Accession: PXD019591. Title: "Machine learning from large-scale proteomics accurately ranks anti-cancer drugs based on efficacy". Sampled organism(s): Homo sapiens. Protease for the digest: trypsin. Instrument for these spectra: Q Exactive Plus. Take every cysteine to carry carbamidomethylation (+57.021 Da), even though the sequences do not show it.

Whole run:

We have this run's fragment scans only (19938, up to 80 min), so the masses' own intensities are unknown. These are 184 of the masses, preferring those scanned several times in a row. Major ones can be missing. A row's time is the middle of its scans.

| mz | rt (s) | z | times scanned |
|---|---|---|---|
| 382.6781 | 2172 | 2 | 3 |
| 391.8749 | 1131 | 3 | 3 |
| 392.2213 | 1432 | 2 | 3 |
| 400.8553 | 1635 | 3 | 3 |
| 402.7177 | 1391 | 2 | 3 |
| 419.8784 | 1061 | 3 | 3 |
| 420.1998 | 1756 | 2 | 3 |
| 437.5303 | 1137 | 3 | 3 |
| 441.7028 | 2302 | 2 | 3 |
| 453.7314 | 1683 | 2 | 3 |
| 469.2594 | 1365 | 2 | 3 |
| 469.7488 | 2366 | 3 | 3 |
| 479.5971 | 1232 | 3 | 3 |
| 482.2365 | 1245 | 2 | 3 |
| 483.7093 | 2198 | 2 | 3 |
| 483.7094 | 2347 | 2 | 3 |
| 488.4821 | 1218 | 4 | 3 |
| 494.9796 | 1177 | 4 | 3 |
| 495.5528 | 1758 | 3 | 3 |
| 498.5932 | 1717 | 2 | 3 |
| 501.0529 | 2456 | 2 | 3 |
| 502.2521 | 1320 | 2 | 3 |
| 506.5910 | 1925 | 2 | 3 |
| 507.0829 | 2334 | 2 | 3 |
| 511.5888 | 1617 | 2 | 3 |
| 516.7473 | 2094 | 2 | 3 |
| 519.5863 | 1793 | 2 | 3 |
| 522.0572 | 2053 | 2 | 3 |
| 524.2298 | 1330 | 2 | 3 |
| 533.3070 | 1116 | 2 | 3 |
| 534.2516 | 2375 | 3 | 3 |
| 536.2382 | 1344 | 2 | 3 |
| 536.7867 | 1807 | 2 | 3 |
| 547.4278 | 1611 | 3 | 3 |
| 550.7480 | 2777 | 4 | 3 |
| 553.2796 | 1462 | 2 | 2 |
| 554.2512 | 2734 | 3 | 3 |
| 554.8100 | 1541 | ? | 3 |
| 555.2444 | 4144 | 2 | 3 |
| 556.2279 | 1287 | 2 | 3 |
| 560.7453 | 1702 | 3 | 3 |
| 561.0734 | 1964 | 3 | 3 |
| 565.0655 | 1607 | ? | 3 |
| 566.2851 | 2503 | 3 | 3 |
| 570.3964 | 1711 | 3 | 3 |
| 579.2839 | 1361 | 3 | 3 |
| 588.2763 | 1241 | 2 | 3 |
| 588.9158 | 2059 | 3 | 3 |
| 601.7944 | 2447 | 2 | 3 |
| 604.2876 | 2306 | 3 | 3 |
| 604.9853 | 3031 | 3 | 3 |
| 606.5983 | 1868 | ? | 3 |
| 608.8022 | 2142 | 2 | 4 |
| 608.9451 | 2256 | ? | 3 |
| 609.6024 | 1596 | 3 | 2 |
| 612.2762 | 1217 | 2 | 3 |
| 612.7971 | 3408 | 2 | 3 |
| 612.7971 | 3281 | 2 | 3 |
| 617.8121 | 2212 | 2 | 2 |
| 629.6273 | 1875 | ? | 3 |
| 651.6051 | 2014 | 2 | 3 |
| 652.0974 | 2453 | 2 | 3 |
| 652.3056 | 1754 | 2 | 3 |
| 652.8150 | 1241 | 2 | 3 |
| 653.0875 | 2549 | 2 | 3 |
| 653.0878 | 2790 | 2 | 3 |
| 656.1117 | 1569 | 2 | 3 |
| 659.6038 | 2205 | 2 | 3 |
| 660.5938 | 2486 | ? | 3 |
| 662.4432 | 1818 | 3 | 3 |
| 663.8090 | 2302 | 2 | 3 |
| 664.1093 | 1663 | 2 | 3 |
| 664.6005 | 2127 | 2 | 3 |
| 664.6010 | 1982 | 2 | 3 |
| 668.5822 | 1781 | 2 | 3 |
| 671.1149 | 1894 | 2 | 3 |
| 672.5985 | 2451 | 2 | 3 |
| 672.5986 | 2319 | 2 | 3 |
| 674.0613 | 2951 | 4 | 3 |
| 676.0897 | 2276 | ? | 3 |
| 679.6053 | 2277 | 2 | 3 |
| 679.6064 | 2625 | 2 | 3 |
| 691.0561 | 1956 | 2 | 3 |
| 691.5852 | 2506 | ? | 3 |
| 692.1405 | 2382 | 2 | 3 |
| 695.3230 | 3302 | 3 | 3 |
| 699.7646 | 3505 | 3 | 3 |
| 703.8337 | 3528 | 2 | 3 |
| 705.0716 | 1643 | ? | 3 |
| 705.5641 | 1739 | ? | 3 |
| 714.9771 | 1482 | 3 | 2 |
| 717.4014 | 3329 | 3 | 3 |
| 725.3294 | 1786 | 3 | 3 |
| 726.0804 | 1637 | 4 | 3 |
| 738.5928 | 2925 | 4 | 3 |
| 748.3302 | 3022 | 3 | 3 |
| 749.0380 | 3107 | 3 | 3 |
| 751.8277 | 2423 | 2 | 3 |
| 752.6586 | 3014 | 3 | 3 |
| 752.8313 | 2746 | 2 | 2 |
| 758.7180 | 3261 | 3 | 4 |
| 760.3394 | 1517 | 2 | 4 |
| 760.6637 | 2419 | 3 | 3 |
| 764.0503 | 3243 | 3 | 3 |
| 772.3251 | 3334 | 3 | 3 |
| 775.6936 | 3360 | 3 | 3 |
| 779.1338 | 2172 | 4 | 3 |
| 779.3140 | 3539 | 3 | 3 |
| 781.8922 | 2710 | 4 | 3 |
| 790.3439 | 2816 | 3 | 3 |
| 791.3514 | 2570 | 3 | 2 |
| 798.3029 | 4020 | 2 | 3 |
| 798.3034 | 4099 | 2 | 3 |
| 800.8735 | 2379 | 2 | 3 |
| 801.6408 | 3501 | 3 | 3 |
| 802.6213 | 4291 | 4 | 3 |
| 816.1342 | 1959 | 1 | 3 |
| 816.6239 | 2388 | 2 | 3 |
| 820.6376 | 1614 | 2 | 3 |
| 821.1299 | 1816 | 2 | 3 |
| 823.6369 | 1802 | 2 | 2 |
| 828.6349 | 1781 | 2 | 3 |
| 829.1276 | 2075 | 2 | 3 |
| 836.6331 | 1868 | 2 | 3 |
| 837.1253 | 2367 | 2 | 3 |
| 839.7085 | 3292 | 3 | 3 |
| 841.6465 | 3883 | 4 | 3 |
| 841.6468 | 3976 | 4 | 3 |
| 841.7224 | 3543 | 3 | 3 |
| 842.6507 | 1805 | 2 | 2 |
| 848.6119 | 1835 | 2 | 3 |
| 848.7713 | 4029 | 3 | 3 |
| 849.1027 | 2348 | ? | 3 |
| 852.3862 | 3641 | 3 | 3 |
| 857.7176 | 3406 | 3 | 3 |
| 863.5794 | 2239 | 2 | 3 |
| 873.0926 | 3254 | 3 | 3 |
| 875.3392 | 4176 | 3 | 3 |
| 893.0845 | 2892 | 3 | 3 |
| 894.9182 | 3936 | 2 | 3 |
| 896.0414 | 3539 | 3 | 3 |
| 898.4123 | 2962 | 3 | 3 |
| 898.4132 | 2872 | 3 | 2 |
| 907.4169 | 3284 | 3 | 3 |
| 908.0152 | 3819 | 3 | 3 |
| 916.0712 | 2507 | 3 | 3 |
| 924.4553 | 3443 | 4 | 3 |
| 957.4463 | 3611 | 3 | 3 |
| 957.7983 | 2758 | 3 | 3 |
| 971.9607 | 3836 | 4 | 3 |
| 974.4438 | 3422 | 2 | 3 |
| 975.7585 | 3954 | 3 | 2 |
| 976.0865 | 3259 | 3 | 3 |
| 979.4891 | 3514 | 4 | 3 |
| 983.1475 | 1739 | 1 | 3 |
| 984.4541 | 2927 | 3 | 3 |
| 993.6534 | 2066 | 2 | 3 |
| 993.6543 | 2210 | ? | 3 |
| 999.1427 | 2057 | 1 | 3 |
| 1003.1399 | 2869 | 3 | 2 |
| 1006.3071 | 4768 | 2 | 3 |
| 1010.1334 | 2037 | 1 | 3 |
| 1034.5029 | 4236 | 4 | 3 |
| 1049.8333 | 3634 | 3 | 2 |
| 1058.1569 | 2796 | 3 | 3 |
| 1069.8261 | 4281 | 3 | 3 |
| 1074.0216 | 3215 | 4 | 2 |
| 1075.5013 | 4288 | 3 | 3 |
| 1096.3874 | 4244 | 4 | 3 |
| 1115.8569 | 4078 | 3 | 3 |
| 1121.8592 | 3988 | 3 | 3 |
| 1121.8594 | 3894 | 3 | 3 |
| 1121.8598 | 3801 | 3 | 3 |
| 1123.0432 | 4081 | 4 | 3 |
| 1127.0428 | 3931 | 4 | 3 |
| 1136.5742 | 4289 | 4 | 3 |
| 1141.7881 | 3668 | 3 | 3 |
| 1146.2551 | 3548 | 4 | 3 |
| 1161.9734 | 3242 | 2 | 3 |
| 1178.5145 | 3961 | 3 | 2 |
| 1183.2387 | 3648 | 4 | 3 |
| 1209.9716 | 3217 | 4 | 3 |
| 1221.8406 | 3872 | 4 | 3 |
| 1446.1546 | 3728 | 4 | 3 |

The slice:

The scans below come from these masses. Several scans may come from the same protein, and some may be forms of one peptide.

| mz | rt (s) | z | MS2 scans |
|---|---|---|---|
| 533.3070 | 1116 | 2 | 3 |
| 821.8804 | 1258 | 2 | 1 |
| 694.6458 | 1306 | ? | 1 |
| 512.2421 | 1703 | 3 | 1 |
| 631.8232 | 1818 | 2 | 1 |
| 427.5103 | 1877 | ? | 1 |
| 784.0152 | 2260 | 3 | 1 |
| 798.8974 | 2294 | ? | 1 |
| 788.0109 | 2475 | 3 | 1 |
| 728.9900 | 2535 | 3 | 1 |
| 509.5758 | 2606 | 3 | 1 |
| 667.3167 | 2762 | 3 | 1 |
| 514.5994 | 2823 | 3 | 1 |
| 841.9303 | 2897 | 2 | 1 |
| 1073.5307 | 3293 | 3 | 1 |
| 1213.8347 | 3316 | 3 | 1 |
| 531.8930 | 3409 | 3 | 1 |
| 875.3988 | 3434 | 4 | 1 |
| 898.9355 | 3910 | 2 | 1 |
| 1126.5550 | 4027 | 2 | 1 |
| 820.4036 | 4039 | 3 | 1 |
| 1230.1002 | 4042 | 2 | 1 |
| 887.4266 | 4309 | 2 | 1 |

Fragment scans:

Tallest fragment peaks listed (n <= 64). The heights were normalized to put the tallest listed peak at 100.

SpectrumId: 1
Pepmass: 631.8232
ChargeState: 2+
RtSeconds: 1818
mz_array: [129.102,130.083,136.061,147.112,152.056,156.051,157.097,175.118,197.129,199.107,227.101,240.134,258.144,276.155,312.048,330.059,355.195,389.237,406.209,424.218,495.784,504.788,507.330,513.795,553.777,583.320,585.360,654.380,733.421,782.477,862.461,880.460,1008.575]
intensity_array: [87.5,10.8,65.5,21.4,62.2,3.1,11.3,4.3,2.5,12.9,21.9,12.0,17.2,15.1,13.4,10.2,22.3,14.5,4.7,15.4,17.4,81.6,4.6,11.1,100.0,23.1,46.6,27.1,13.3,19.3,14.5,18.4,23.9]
Marked peaks: 147.112 y1; 276.155 y2; 389.237 y3; 585.360 y5; 880.460 y7; 553.777 y9++; 157.097 b2; 258.144 y2-H2O; 654.380 y6-H3PO4; 782.477 y7-H3PO4; 1008.575 y9-H3PO4; 504.788 y9-H3PO4++; 129.102 a2; 197.129 internal VP; 199.107 internal PE-CO; 227.101 internal PE; 355.195 internal PEK
Plausible peptides:
1. GVPEKS(ph)PVLEK, 99%

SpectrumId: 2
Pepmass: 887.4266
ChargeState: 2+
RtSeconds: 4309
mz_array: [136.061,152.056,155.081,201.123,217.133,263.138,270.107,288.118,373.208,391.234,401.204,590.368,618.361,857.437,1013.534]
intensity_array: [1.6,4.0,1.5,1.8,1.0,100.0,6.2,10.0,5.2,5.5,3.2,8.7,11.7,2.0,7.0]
Marked peaks: 263.138 y2; 288.118 b3; 401.204 b4; 155.081 b2-H2O; 270.107 b3-H2O; 373.208 a4; 391.234 internal PPPV
Plausible peptides:
1. ATDIPASAS(ph)PPPVAGVPF, 55%

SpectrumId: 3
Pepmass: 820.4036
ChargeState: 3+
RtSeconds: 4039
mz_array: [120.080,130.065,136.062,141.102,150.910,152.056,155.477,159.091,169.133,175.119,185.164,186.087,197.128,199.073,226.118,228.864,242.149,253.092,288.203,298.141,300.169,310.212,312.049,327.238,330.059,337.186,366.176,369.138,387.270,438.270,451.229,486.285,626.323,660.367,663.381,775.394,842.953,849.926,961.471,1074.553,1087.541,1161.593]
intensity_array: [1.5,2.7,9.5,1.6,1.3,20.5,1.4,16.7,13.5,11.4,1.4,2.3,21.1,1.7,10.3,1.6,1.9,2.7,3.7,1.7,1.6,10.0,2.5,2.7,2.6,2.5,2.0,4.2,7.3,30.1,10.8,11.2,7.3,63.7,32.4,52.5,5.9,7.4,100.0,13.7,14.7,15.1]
Marked peaks: 175.119 y1; 288.203 y2; 387.270 y3; 660.367 y6; 775.394 y7; 961.471 y8; 1074.553 y9; 1161.593 y10; 197.128 b2; 310.212 b3; 438.270 b4; 663.381 b6; 849.926 y16-H3PO4++; 169.133 a2; 226.118 internal QP; 242.149 internal LQ; 300.169 internal IW; 451.229 internal QPQP; 159.091 Imm-W
Plausible peptides:
1. PVLQPQPGS(ph)LNSSIWDGSEVLR, 70%
2. PVLQPQPGSLNS(ph)SIWDGSEVLR, 25%
The doubt is over which residue is modified.

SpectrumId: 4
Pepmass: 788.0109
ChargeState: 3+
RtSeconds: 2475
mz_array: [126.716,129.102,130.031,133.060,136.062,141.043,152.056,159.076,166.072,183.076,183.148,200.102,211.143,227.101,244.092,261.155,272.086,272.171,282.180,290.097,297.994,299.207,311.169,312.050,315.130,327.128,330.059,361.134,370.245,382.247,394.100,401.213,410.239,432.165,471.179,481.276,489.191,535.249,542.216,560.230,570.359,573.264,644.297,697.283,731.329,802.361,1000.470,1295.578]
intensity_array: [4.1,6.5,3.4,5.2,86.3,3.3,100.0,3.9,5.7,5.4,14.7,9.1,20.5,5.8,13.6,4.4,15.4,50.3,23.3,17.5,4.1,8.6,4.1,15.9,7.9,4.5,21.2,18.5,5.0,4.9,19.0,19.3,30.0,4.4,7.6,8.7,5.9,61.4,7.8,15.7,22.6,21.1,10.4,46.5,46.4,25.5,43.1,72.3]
Marked peaks: 272.171 y2; 401.213 y3; 573.264 y5; 644.297 y6; 731.329 y7; 802.361 y8; 1000.470 y10; 697.283 y13++; 290.097 b3; 361.134 b4; 489.191 b5; 560.230 b6; 535.249 y11-H3PO4++; 1295.578 y13-H3PO4; 272.086 b3-H2O; 471.179 b5-H2O; 542.216 b6-H2O; 159.076 internal AS; 183.148 internal PL-CO; 200.102 internal AQ; 211.143 internal PL; 227.101 internal PE; 244.092 internal AGD; 282.180 internal APL; 315.130 internal DAQ; 394.100 internal PES(ph); 410.239 internal QAPL
Plausible peptides:
1. SSDAQAPLAQPES(ph)PTASAGDEPR, 99%

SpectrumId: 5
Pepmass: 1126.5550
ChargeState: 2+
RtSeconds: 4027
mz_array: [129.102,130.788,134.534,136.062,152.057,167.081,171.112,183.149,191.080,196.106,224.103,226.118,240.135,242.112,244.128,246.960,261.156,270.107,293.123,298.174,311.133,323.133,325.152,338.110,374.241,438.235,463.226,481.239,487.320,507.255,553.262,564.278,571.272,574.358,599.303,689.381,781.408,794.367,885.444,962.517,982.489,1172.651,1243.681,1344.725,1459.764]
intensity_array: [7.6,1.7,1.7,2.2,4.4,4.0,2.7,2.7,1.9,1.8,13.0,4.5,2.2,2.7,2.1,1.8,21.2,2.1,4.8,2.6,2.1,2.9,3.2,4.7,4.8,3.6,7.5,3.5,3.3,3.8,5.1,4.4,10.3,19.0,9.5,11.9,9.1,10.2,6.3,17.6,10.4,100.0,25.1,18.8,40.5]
Marked peaks: 261.156 y2; 374.241 y3; 487.320 y4; 574.358 y5; 689.381 y6; 962.517 y9; 1172.651 y11; 1243.681 y12; 1344.725 y13; 1459.764 y14; 171.112 b2; 338.110 b3; 129.102 y1-H2O; 244.128 y2-NH3; 240.135 b3-H3PO4; 481.239 b6-H3PO4; 982.489 b11-H3PO4; 224.103 internal PGS-H2O; 242.112 internal PGS; 298.174 internal PLS; 571.272 internal PGSTID; 599.303 internal PLSSVD
Plausible peptides:
1. VAS(ph)PGSTIDTAPLSSVDSLINK, 95%

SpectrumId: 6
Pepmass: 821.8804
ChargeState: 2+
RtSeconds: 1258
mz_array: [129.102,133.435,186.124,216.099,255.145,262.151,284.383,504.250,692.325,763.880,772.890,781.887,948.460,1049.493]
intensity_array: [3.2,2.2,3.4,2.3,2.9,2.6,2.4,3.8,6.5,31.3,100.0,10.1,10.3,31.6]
Marked peaks: 262.151 y2; 504.250 y4; 692.325 y6; 948.460 y8; 1049.493 y9; 186.124 b2; 255.145 b3-H3PO4; 772.890 parent-H3PO4++; 216.099 internal QS
Plausible peptides:
1. KGS(ph)QITQQSTNQSR, 98%

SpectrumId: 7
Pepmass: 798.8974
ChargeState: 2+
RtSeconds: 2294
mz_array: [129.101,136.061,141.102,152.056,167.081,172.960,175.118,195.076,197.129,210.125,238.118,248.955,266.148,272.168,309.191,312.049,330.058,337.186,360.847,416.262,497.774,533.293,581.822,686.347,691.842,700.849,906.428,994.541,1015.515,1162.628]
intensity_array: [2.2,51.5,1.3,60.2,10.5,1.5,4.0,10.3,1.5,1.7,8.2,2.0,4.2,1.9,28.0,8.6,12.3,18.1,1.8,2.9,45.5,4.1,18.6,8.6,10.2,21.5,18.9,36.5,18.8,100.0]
Marked peaks: 175.118 y1; 416.262 y4; 994.541 y10; 497.774 y10++; 533.293 y11++; 1162.628 y12; 581.822 y12++; 238.118 b3-H3PO4; 337.186 b4-H3PO4; 197.129 internal PV; 266.148 internal PAP
Plausible peptides:
1. AS(ph)PVPAPSSGLHAAVR, 90%

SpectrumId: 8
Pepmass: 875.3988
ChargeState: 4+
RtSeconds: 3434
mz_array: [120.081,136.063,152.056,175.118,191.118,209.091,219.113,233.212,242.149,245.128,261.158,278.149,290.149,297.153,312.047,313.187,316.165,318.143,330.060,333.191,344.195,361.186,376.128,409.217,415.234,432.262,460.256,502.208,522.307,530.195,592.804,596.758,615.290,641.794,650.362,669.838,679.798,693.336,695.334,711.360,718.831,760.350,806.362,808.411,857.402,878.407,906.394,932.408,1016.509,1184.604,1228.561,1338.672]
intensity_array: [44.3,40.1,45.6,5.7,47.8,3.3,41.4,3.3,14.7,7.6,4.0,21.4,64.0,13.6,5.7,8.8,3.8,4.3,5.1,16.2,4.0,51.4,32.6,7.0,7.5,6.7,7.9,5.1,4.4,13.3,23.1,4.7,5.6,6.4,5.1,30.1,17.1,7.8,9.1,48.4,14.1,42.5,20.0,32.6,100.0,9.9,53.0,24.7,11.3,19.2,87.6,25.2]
Marked peaks: 175.118 y1; 409.217 y3; 522.307 y4; 650.362 y5; 641.794 y11++; 718.831 y13++; 906.394 y16++; 219.113 b2; 290.149 b3; 361.186 b4; 460.256 b5; 1228.561 b25++; 1016.509 y9-H3PO4; 1184.604 y11-H3PO4; 592.804 y11-H3PO4++; 1338.672 y13-H3PO4; 669.838 y13-H3PO4++; 760.350 y14-H3PO4++; 857.402 y16-H3PO4++; 191.118 a2; 333.191 a4; 432.262 a5; 242.149 internal QL; 297.153 internal PAQ; 376.128 internal PPT(ph); 120.081 Imm-F
Plausible peptides:
1. AFAAVPTSHPPEDAPAQPPT(ph)PGPAAS(ph)PEQLSFR, 90%

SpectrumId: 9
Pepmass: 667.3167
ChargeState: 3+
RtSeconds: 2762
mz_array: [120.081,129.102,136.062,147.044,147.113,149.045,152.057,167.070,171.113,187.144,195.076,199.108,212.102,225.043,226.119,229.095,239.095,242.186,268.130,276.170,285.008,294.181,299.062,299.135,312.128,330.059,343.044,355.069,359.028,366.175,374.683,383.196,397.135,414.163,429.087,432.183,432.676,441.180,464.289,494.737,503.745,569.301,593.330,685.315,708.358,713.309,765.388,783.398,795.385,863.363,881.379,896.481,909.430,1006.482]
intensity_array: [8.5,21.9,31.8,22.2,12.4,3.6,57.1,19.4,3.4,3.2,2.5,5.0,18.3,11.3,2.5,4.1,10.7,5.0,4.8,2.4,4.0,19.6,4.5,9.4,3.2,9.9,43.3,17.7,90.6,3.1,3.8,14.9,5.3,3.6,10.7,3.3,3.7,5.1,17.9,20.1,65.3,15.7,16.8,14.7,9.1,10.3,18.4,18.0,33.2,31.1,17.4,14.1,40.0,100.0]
Marked peaks: 147.113 y1; 294.181 y2; 464.289 y4; 593.330 y5; 708.358 y6; 795.385 y7; 909.430 y8; 1006.482 y9; 503.745 y9++; 242.186 b2; 881.379 b7; 129.102 y1-H2O; 276.170 y2-H2O; 494.737 y9-H2O++; 783.398 b7-H3PO4; 863.363 b7-H2O; 432.183 b7-H2O++; 432.676 b7-NH3++; 896.481 b8-H3PO4; 171.113 internal GI; 212.102 internal PN; 299.135 internal PNS; 414.163 internal PNSD; 120.081 Imm-F
Plausible peptides:
1. LKNS(ph)QETIPNSDEGIFK, 95%

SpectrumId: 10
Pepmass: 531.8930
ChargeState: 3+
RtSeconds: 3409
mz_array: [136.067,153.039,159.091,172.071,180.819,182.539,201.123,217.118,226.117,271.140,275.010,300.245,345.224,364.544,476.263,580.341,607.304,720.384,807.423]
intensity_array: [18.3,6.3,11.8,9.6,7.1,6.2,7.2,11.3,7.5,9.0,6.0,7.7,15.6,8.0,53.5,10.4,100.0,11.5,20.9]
Marked peaks: 345.224 y3; 476.263 y4; 607.304 y5; 720.384 y6; 807.423 y7; 201.123 internal SL
Plausible peptides:
1. S(ph)SSSTEQSLMMGLR, 25%
2. SS(ph)SSTEQSLMMGLR, 20%
3. SSS(ph)STEQSLMMGLR, 15%
4. SSSS(ph)TEQSLMMGLR, 15%
The doubt is over which residue is modified.

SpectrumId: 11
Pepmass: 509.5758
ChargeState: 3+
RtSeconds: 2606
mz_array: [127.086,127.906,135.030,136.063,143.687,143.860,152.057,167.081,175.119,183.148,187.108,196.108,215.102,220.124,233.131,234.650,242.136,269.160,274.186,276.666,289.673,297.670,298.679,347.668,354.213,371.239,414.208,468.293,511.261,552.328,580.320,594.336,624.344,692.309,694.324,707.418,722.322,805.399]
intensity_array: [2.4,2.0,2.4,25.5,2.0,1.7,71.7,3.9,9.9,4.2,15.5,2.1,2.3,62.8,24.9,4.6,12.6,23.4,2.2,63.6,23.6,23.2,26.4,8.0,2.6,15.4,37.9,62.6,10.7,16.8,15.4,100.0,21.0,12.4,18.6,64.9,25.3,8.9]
Marked peaks: 175.119 y1; 274.186 y2; 371.239 y3; 468.293 y4; 234.650 y4++; 692.309 y6; 805.399 y7; 722.322 b6; 354.213 y3-NH3; 269.160 y5-H3PO4++; 594.336 y6-H3PO4; 297.670 y6-H3PO4++; 707.418 y7-H3PO4; 414.208 b4-H3PO4; 511.261 b5-H3PO4; 624.344 b6-H3PO4; 694.324 a6
Plausible peptides:
1. RSTS(ph)PIIGS(ph)PPVR, 65%
2. RS(ph)TSPIIGS(ph)PPVR, 15%
3. RST(ph)SPIIGS(ph)PPVR, 15%
The doubt is over which residue is modified.

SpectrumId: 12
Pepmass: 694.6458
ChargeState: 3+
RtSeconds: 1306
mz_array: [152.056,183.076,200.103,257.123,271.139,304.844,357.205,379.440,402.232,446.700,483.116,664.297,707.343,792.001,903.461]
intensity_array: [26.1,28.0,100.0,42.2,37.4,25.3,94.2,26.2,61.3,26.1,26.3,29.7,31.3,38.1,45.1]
Marked peaks: 402.232 y4; 271.139 b3; 446.700 y8-H2O++
Plausible peptides:
1. AAQQAASSSGQGQQAQT(ph)PTGK, 55%

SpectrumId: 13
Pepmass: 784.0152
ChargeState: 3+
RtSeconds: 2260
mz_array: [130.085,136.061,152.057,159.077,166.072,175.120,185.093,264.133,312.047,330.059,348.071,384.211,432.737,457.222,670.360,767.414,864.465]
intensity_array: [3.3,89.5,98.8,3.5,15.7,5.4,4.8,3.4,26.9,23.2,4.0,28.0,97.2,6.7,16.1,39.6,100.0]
Marked peaks: 175.120 y1; 670.360 y8; 767.414 y9; 384.211 y9++; 864.465 y10; 432.737 y10++; 185.093 internal PS
Plausible peptides:
1. GGGGPGGGGPGGGS(ph)AGGPSQPPGGGGPGIR, 35%
2. GGGGPGGGGPGGGSAGGPS(ph)QPPGGGGPGIR, 25%
The doubt is over which residue is modified.

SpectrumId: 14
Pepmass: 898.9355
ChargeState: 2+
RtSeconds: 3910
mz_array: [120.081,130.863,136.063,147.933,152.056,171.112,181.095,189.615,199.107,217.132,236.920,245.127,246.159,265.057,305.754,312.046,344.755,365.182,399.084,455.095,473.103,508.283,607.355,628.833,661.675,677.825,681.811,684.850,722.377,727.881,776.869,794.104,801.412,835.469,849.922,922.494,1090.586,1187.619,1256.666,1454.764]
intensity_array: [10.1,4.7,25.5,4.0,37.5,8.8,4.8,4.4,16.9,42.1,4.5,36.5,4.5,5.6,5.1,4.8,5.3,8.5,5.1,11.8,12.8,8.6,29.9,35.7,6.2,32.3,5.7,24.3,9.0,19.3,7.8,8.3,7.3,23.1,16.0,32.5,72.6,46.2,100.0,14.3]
Marked peaks: 246.159 y2; 508.283 y4; 607.355 y5; 722.377 y6; 835.469 y7; 922.494 y8; 1090.586 y10; 677.825 y12++; 776.869 y14++; 245.127 b2; 1256.666 y12-H3PO4; 628.833 y12-H3PO4++; 1454.764 y14-H3PO4; 727.881 y14-H3PO4++; 801.412 y15-H3PO4++; 217.132 a2; 171.112 internal VA; 181.095 internal PT-H2O; 199.107 internal PT; 265.057 internal PS(ph); 120.081 Imm-F
Plausible peptides:
1. PFPTPS(ph)PASLDVYVAR, 99%

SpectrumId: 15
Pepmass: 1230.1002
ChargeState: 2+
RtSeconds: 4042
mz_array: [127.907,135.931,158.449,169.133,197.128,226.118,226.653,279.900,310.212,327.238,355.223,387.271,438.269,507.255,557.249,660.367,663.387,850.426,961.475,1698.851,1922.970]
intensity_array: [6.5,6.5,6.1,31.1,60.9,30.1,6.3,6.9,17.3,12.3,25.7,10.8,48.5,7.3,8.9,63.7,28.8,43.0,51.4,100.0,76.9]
Marked peaks: 387.271 y3; 660.367 y6; 961.475 y8; 197.128 b2; 310.212 b3; 438.269 b4; 663.387 b6; 1698.851 y16-H3PO4; 169.133 a2; 226.118 internal QP
Plausible peptides:
1. PVLQPQPGSLNS(ph)SIWDGSEVLR, 40%
2. PVLQPQPGSLNSS(ph)IWDGSEVLR, 30%
3. PVLQPQPGS(ph)LNSSIWDGSEVLR, 20%
The doubt is over which residue is modified.

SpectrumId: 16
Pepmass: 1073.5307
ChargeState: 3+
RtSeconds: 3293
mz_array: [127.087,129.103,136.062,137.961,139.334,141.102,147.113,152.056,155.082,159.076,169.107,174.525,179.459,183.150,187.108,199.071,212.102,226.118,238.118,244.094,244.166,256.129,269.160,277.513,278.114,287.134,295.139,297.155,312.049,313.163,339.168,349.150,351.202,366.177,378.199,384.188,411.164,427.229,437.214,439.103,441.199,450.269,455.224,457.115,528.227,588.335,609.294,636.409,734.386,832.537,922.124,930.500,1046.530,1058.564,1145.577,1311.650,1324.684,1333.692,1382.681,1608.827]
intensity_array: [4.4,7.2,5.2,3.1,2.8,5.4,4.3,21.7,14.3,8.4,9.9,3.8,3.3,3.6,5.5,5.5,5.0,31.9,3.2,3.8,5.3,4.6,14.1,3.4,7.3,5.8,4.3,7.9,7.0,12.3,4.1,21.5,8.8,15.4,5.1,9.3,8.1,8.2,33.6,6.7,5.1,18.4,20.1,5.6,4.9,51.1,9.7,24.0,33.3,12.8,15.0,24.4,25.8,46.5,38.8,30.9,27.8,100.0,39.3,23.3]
Marked peaks: 147.113 y1; 378.199 y4; 588.335 y6; 1145.577 y12; 1382.681 y28++; 159.076 b2; 287.134 b4; 384.188 b5; 455.224 b6; 609.294 b8; 129.103 y1-H2O; 1311.650 y14-H3PO4; 1608.827 y17-H3PO4; 1333.692 y28-H3PO4++; 212.102 b3-H2O; 366.177 b5-H2O; 437.214 b6-H2O; 1058.564 b13-H2O; 427.229 a6; 127.087 internal GP-CO; 155.082 internal GP; 226.118 internal AGP; 238.118 internal PTG-H2O; 256.129 internal PTG; 297.155 internal AGPA; 351.202 internal PGPV; 450.269 internal PGPVV
Plausible peptides:
1. ASAGPAPGPVVTAEGLHPSLPS(ph)PTGNSTPLGSSK, 80%
2. ASAGPAPGPVVTAEGLHPS(ph)LPSPTGNSTPLGSSK, 10%
The doubt is over which residue is modified.

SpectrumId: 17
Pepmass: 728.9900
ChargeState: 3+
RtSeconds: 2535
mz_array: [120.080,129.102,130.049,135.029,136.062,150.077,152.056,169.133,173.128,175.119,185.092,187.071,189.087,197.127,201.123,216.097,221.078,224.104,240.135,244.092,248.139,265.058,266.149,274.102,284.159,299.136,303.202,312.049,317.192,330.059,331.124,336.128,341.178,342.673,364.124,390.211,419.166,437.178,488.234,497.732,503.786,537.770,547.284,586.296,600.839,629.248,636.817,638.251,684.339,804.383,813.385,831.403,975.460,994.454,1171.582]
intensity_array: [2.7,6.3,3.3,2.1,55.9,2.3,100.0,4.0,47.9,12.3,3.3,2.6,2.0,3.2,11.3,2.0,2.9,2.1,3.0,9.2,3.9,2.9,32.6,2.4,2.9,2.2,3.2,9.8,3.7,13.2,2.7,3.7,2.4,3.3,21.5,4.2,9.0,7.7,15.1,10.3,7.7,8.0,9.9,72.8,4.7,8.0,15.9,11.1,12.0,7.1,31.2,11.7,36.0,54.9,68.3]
Marked peaks: 175.119 y1; 317.192 y3; 547.284 y5; 684.339 y6; 342.673 y6++; 831.403 y7; 975.460 y9; 488.234 y9++; 537.770 y10++; 1171.582 y11; 586.296 y11++; 636.817 y12++; 201.123 b2; 240.135 b3-H2O; 173.128 a2; 169.133 internal PV-CO; 187.071 internal GE; 197.127 internal PV; 216.097 internal GGT; 244.092 internal GGE; 341.178 internal PVGS; 120.080 Imm-F
Plausible peptides:
1. SLGGES(ph)SGGTTPVGSFHTEAAR, 50%
2. SLGGESS(ph)GGTTPVGSFHTEAAR, 25%
3. S(ph)LGGESSGGTTPVGSFHTEAAR, 5%
The doubt is over which residue is modified.

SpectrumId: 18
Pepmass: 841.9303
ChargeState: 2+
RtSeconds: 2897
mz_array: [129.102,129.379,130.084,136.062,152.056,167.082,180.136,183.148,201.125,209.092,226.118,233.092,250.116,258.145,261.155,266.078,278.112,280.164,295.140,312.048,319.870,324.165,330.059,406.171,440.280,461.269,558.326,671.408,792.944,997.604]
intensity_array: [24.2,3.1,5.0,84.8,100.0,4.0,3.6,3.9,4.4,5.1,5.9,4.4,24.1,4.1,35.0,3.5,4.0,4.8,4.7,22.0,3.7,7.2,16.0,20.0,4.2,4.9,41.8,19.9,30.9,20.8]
Marked peaks: 261.155 y2; 461.269 y4; 558.326 y5; 671.408 y6; 997.604 y9; 278.112 b2; 406.171 b3; 129.102 y1-H2O; 250.116 a2; 792.944 parent-H3PO4++
Plausible peptides:
1. NYQLS(ph)PTKLPSINK, 99%

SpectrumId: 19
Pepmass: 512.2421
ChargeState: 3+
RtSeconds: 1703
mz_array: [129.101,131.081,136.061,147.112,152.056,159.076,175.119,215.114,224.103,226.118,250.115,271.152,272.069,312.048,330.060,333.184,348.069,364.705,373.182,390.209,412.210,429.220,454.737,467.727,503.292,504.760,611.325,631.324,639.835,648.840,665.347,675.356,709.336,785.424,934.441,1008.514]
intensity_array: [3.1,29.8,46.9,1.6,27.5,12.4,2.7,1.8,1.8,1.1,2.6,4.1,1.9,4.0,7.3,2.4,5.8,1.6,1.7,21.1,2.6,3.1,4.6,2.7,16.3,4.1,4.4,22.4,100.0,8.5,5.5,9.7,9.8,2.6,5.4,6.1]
Marked peaks: 175.119 y1; 333.184 y3; 390.209 y4; 503.292 y5; 364.705 y7++; 785.424 y8; 159.076 b2; 429.220 b5; 215.114 b5++; 373.182 y4-NH3; 1008.514 y11-H3PO4; 504.760 y11-H3PO4++; 611.325 y13-H3PO4++; 639.835 y14-H3PO4++; 675.356 y15-H3PO4++; 709.336 b9-H3PO4; 934.441 b11-H3PO4; 467.727 b11-H3PO4++; 131.081 a2; 226.118 internal PQ; 271.152 internal GGR
Plausible peptides:
1. SAGGRPGS(ph)GPQLGTGR, 99%

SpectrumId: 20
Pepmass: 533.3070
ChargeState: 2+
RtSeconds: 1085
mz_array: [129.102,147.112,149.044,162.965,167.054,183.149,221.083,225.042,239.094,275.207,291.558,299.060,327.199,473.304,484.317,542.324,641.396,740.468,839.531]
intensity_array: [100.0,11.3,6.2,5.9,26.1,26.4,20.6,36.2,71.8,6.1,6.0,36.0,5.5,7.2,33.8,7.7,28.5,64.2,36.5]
Marked peaks: none made
Plausible peptides: no reliable match

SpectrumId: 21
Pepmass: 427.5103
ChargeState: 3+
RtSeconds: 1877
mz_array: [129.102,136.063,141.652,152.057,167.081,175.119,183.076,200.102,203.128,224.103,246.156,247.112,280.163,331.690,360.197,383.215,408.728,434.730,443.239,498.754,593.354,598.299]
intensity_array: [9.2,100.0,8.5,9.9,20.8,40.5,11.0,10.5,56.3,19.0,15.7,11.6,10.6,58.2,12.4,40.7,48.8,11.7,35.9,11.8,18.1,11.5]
Marked peaks: 175.119 y1; 246.156 y2; 383.215 y3; 593.354 y5; 200.102 b2; 331.690 y6-H3PO4++; 360.197 y7-H3PO4++; 408.728 y8-H3PO4++; 183.076 b2-NH3
Plausible peptides:
1. AQS(ph)PGS(ph)PLHAR, 99%

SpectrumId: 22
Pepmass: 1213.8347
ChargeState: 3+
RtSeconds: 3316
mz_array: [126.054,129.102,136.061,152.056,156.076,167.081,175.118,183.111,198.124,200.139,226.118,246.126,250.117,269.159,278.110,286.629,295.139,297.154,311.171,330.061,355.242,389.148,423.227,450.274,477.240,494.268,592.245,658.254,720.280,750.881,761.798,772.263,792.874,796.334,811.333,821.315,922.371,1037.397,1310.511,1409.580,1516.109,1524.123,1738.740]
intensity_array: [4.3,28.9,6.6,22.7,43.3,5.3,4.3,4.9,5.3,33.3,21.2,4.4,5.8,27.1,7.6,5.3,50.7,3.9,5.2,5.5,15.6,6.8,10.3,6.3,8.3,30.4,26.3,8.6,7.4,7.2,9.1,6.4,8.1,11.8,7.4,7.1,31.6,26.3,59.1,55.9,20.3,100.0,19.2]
Marked peaks: 156.076 y1; 269.159 y2; 658.254 y5; 821.315 y6; 922.371 y7; 1037.397 y8; 1310.511 y10; 1409.580 y11; 200.139 b2; 592.245 b5; 796.334 y13-H2O++; 1516.109 y25-NH3++; 183.111 b2-NH3; 494.268 b5-H3PO4; 198.124 internal PQ-CO; 226.118 internal PQ; 250.117 internal YN-CO; 278.110 internal YN; 389.148 internal CLD
Plausible peptides:
1. AKS(ph)PQPPVEEEDEHFDDTVVCLDTYNCDLH, 90%

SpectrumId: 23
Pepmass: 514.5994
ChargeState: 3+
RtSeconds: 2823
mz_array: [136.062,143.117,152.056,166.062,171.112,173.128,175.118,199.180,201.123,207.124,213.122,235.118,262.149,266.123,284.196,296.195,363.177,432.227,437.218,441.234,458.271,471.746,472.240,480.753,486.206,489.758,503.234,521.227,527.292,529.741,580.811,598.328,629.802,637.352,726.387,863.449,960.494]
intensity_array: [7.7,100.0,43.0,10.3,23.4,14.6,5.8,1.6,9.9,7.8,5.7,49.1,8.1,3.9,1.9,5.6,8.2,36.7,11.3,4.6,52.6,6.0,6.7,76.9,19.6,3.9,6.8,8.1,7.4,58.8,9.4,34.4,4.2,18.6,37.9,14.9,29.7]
Marked peaks: 175.118 y1; 262.149 y2; 458.271 y4; 529.741 y9++; 629.802 y11++; 171.112 b2; 284.196 b3; 527.292 y5-H3PO4; 598.328 y6-H3PO4; 726.387 y7-H3PO4; 863.449 y8-H3PO4; 432.227 y8-H3PO4++; 960.494 y9-H3PO4; 480.753 y9-H3PO4++; 521.227 y9-NH3++; 580.811 y11-H3PO4++; 637.352 y12-H3PO4++; 143.117 a2; 173.128 internal LS-CO; 201.123 internal LS; 207.124 internal PH-CO; 235.118 internal PH; 266.123 internal HQ; 363.177 internal PHQ
Plausible peptides:
1. GILSLPHQAS(ph)PVSR, 99%

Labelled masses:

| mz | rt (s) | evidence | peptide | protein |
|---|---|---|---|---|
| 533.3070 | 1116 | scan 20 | no label | - |
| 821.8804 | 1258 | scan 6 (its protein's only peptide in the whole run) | KGS(ph)QITQQSTNQSR | CDK9 (rests on one peptide) |
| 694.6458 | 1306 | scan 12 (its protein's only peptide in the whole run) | AAQQAASSSGQGQQAQT(ph)PTGK (uncertain) | CSNK1A1, if the peptide is right (rests on one peptide) |
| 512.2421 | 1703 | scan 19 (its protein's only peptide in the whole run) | SAGGRPGS(ph)GPQLGTGR | GIPC1 (rests on one peptide) |
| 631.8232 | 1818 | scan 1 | GVPEKS(ph)PVLEK | LAD1 |
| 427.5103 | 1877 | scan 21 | AQS(ph)PGS(ph)PLHAR | SHROOM2 |
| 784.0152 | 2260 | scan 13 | GGGGPGGGGPGGGS(ph)AGGPSQPPGGGGPGIR (only a guess) | KHSRP, if the peptide is right |
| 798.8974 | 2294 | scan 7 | AS(ph)PVPAPSSGLHAAVR | NHSL3 |
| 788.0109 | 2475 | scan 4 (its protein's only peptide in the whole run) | SSDAQAPLAQPES(ph)PTASAGDEPR | OTUD7B (rests on one peptide) |
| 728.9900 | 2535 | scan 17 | SLGGES(ph)SGGTTPVGSFHTEAAR (site uncertain) | ARHGEF11 |
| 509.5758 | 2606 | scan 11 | RSTS(ph)PIIGS(ph)PPVR (site uncertain) | PATL1 |
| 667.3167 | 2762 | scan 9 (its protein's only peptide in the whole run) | LKNS(ph)QETIPNSDEGIFK | DCDC2 (rests on one peptide) |
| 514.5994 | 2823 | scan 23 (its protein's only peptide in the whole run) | GILSLPHQAS(ph)PVSR | PIAS1 (rests on one peptide) |
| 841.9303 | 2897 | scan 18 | NYQLS(ph)PTKLPSINK | NBN |
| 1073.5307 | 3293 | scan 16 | ASAGPAPGPVVTAEGLHPSLPS(ph)PTGNSTPLGSSK (site uncertain) | TBC1D10B |
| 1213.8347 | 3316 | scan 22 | AKS(ph)PQPPVEEEDEHFDDTVVCLDTYNCDLH | HNRNPU |
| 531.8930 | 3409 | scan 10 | S(ph)SSSTEQSLMMGLR (only a guess) | ZNF687, if the peptide is right |
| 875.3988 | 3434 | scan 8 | AFAAVPTSHPPEDAPAQPPT(ph)PGPAAS(ph)PEQLSFR | SCRIB |
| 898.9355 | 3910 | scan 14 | PFPTPS(ph)PASLDVYVAR | SHROOM2 |
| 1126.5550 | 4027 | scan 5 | VAS(ph)PGSTIDTAPLSSVDSLINK | CGN |
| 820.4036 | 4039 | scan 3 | PVLQPQPGS(ph)LNSSIWDGSEVLR (site uncertain) | PATL1 |
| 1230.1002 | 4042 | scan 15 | PVLQPQPGSLNS(ph)SIWDGSEVLR (site uncertain) | PATL1 |
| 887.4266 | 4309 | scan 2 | ATDIPASAS(ph)PPPVAGVPF (uncertain) | ZNF687, if the peptide is right |

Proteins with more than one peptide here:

- Scans 3, 11 and 15: 2 peptides of Protein PAT1 homolog 1 (PATL1, Q86TB9). These scans cover residues 112-133 and 176-188 of its 770 residues.
- Scans 14 and 21: 2 peptides of Protein Shroom2 (SHROOM2, Q13796). These scans cover residues 1034-1044 and 1093-1108 of its 1616 residues.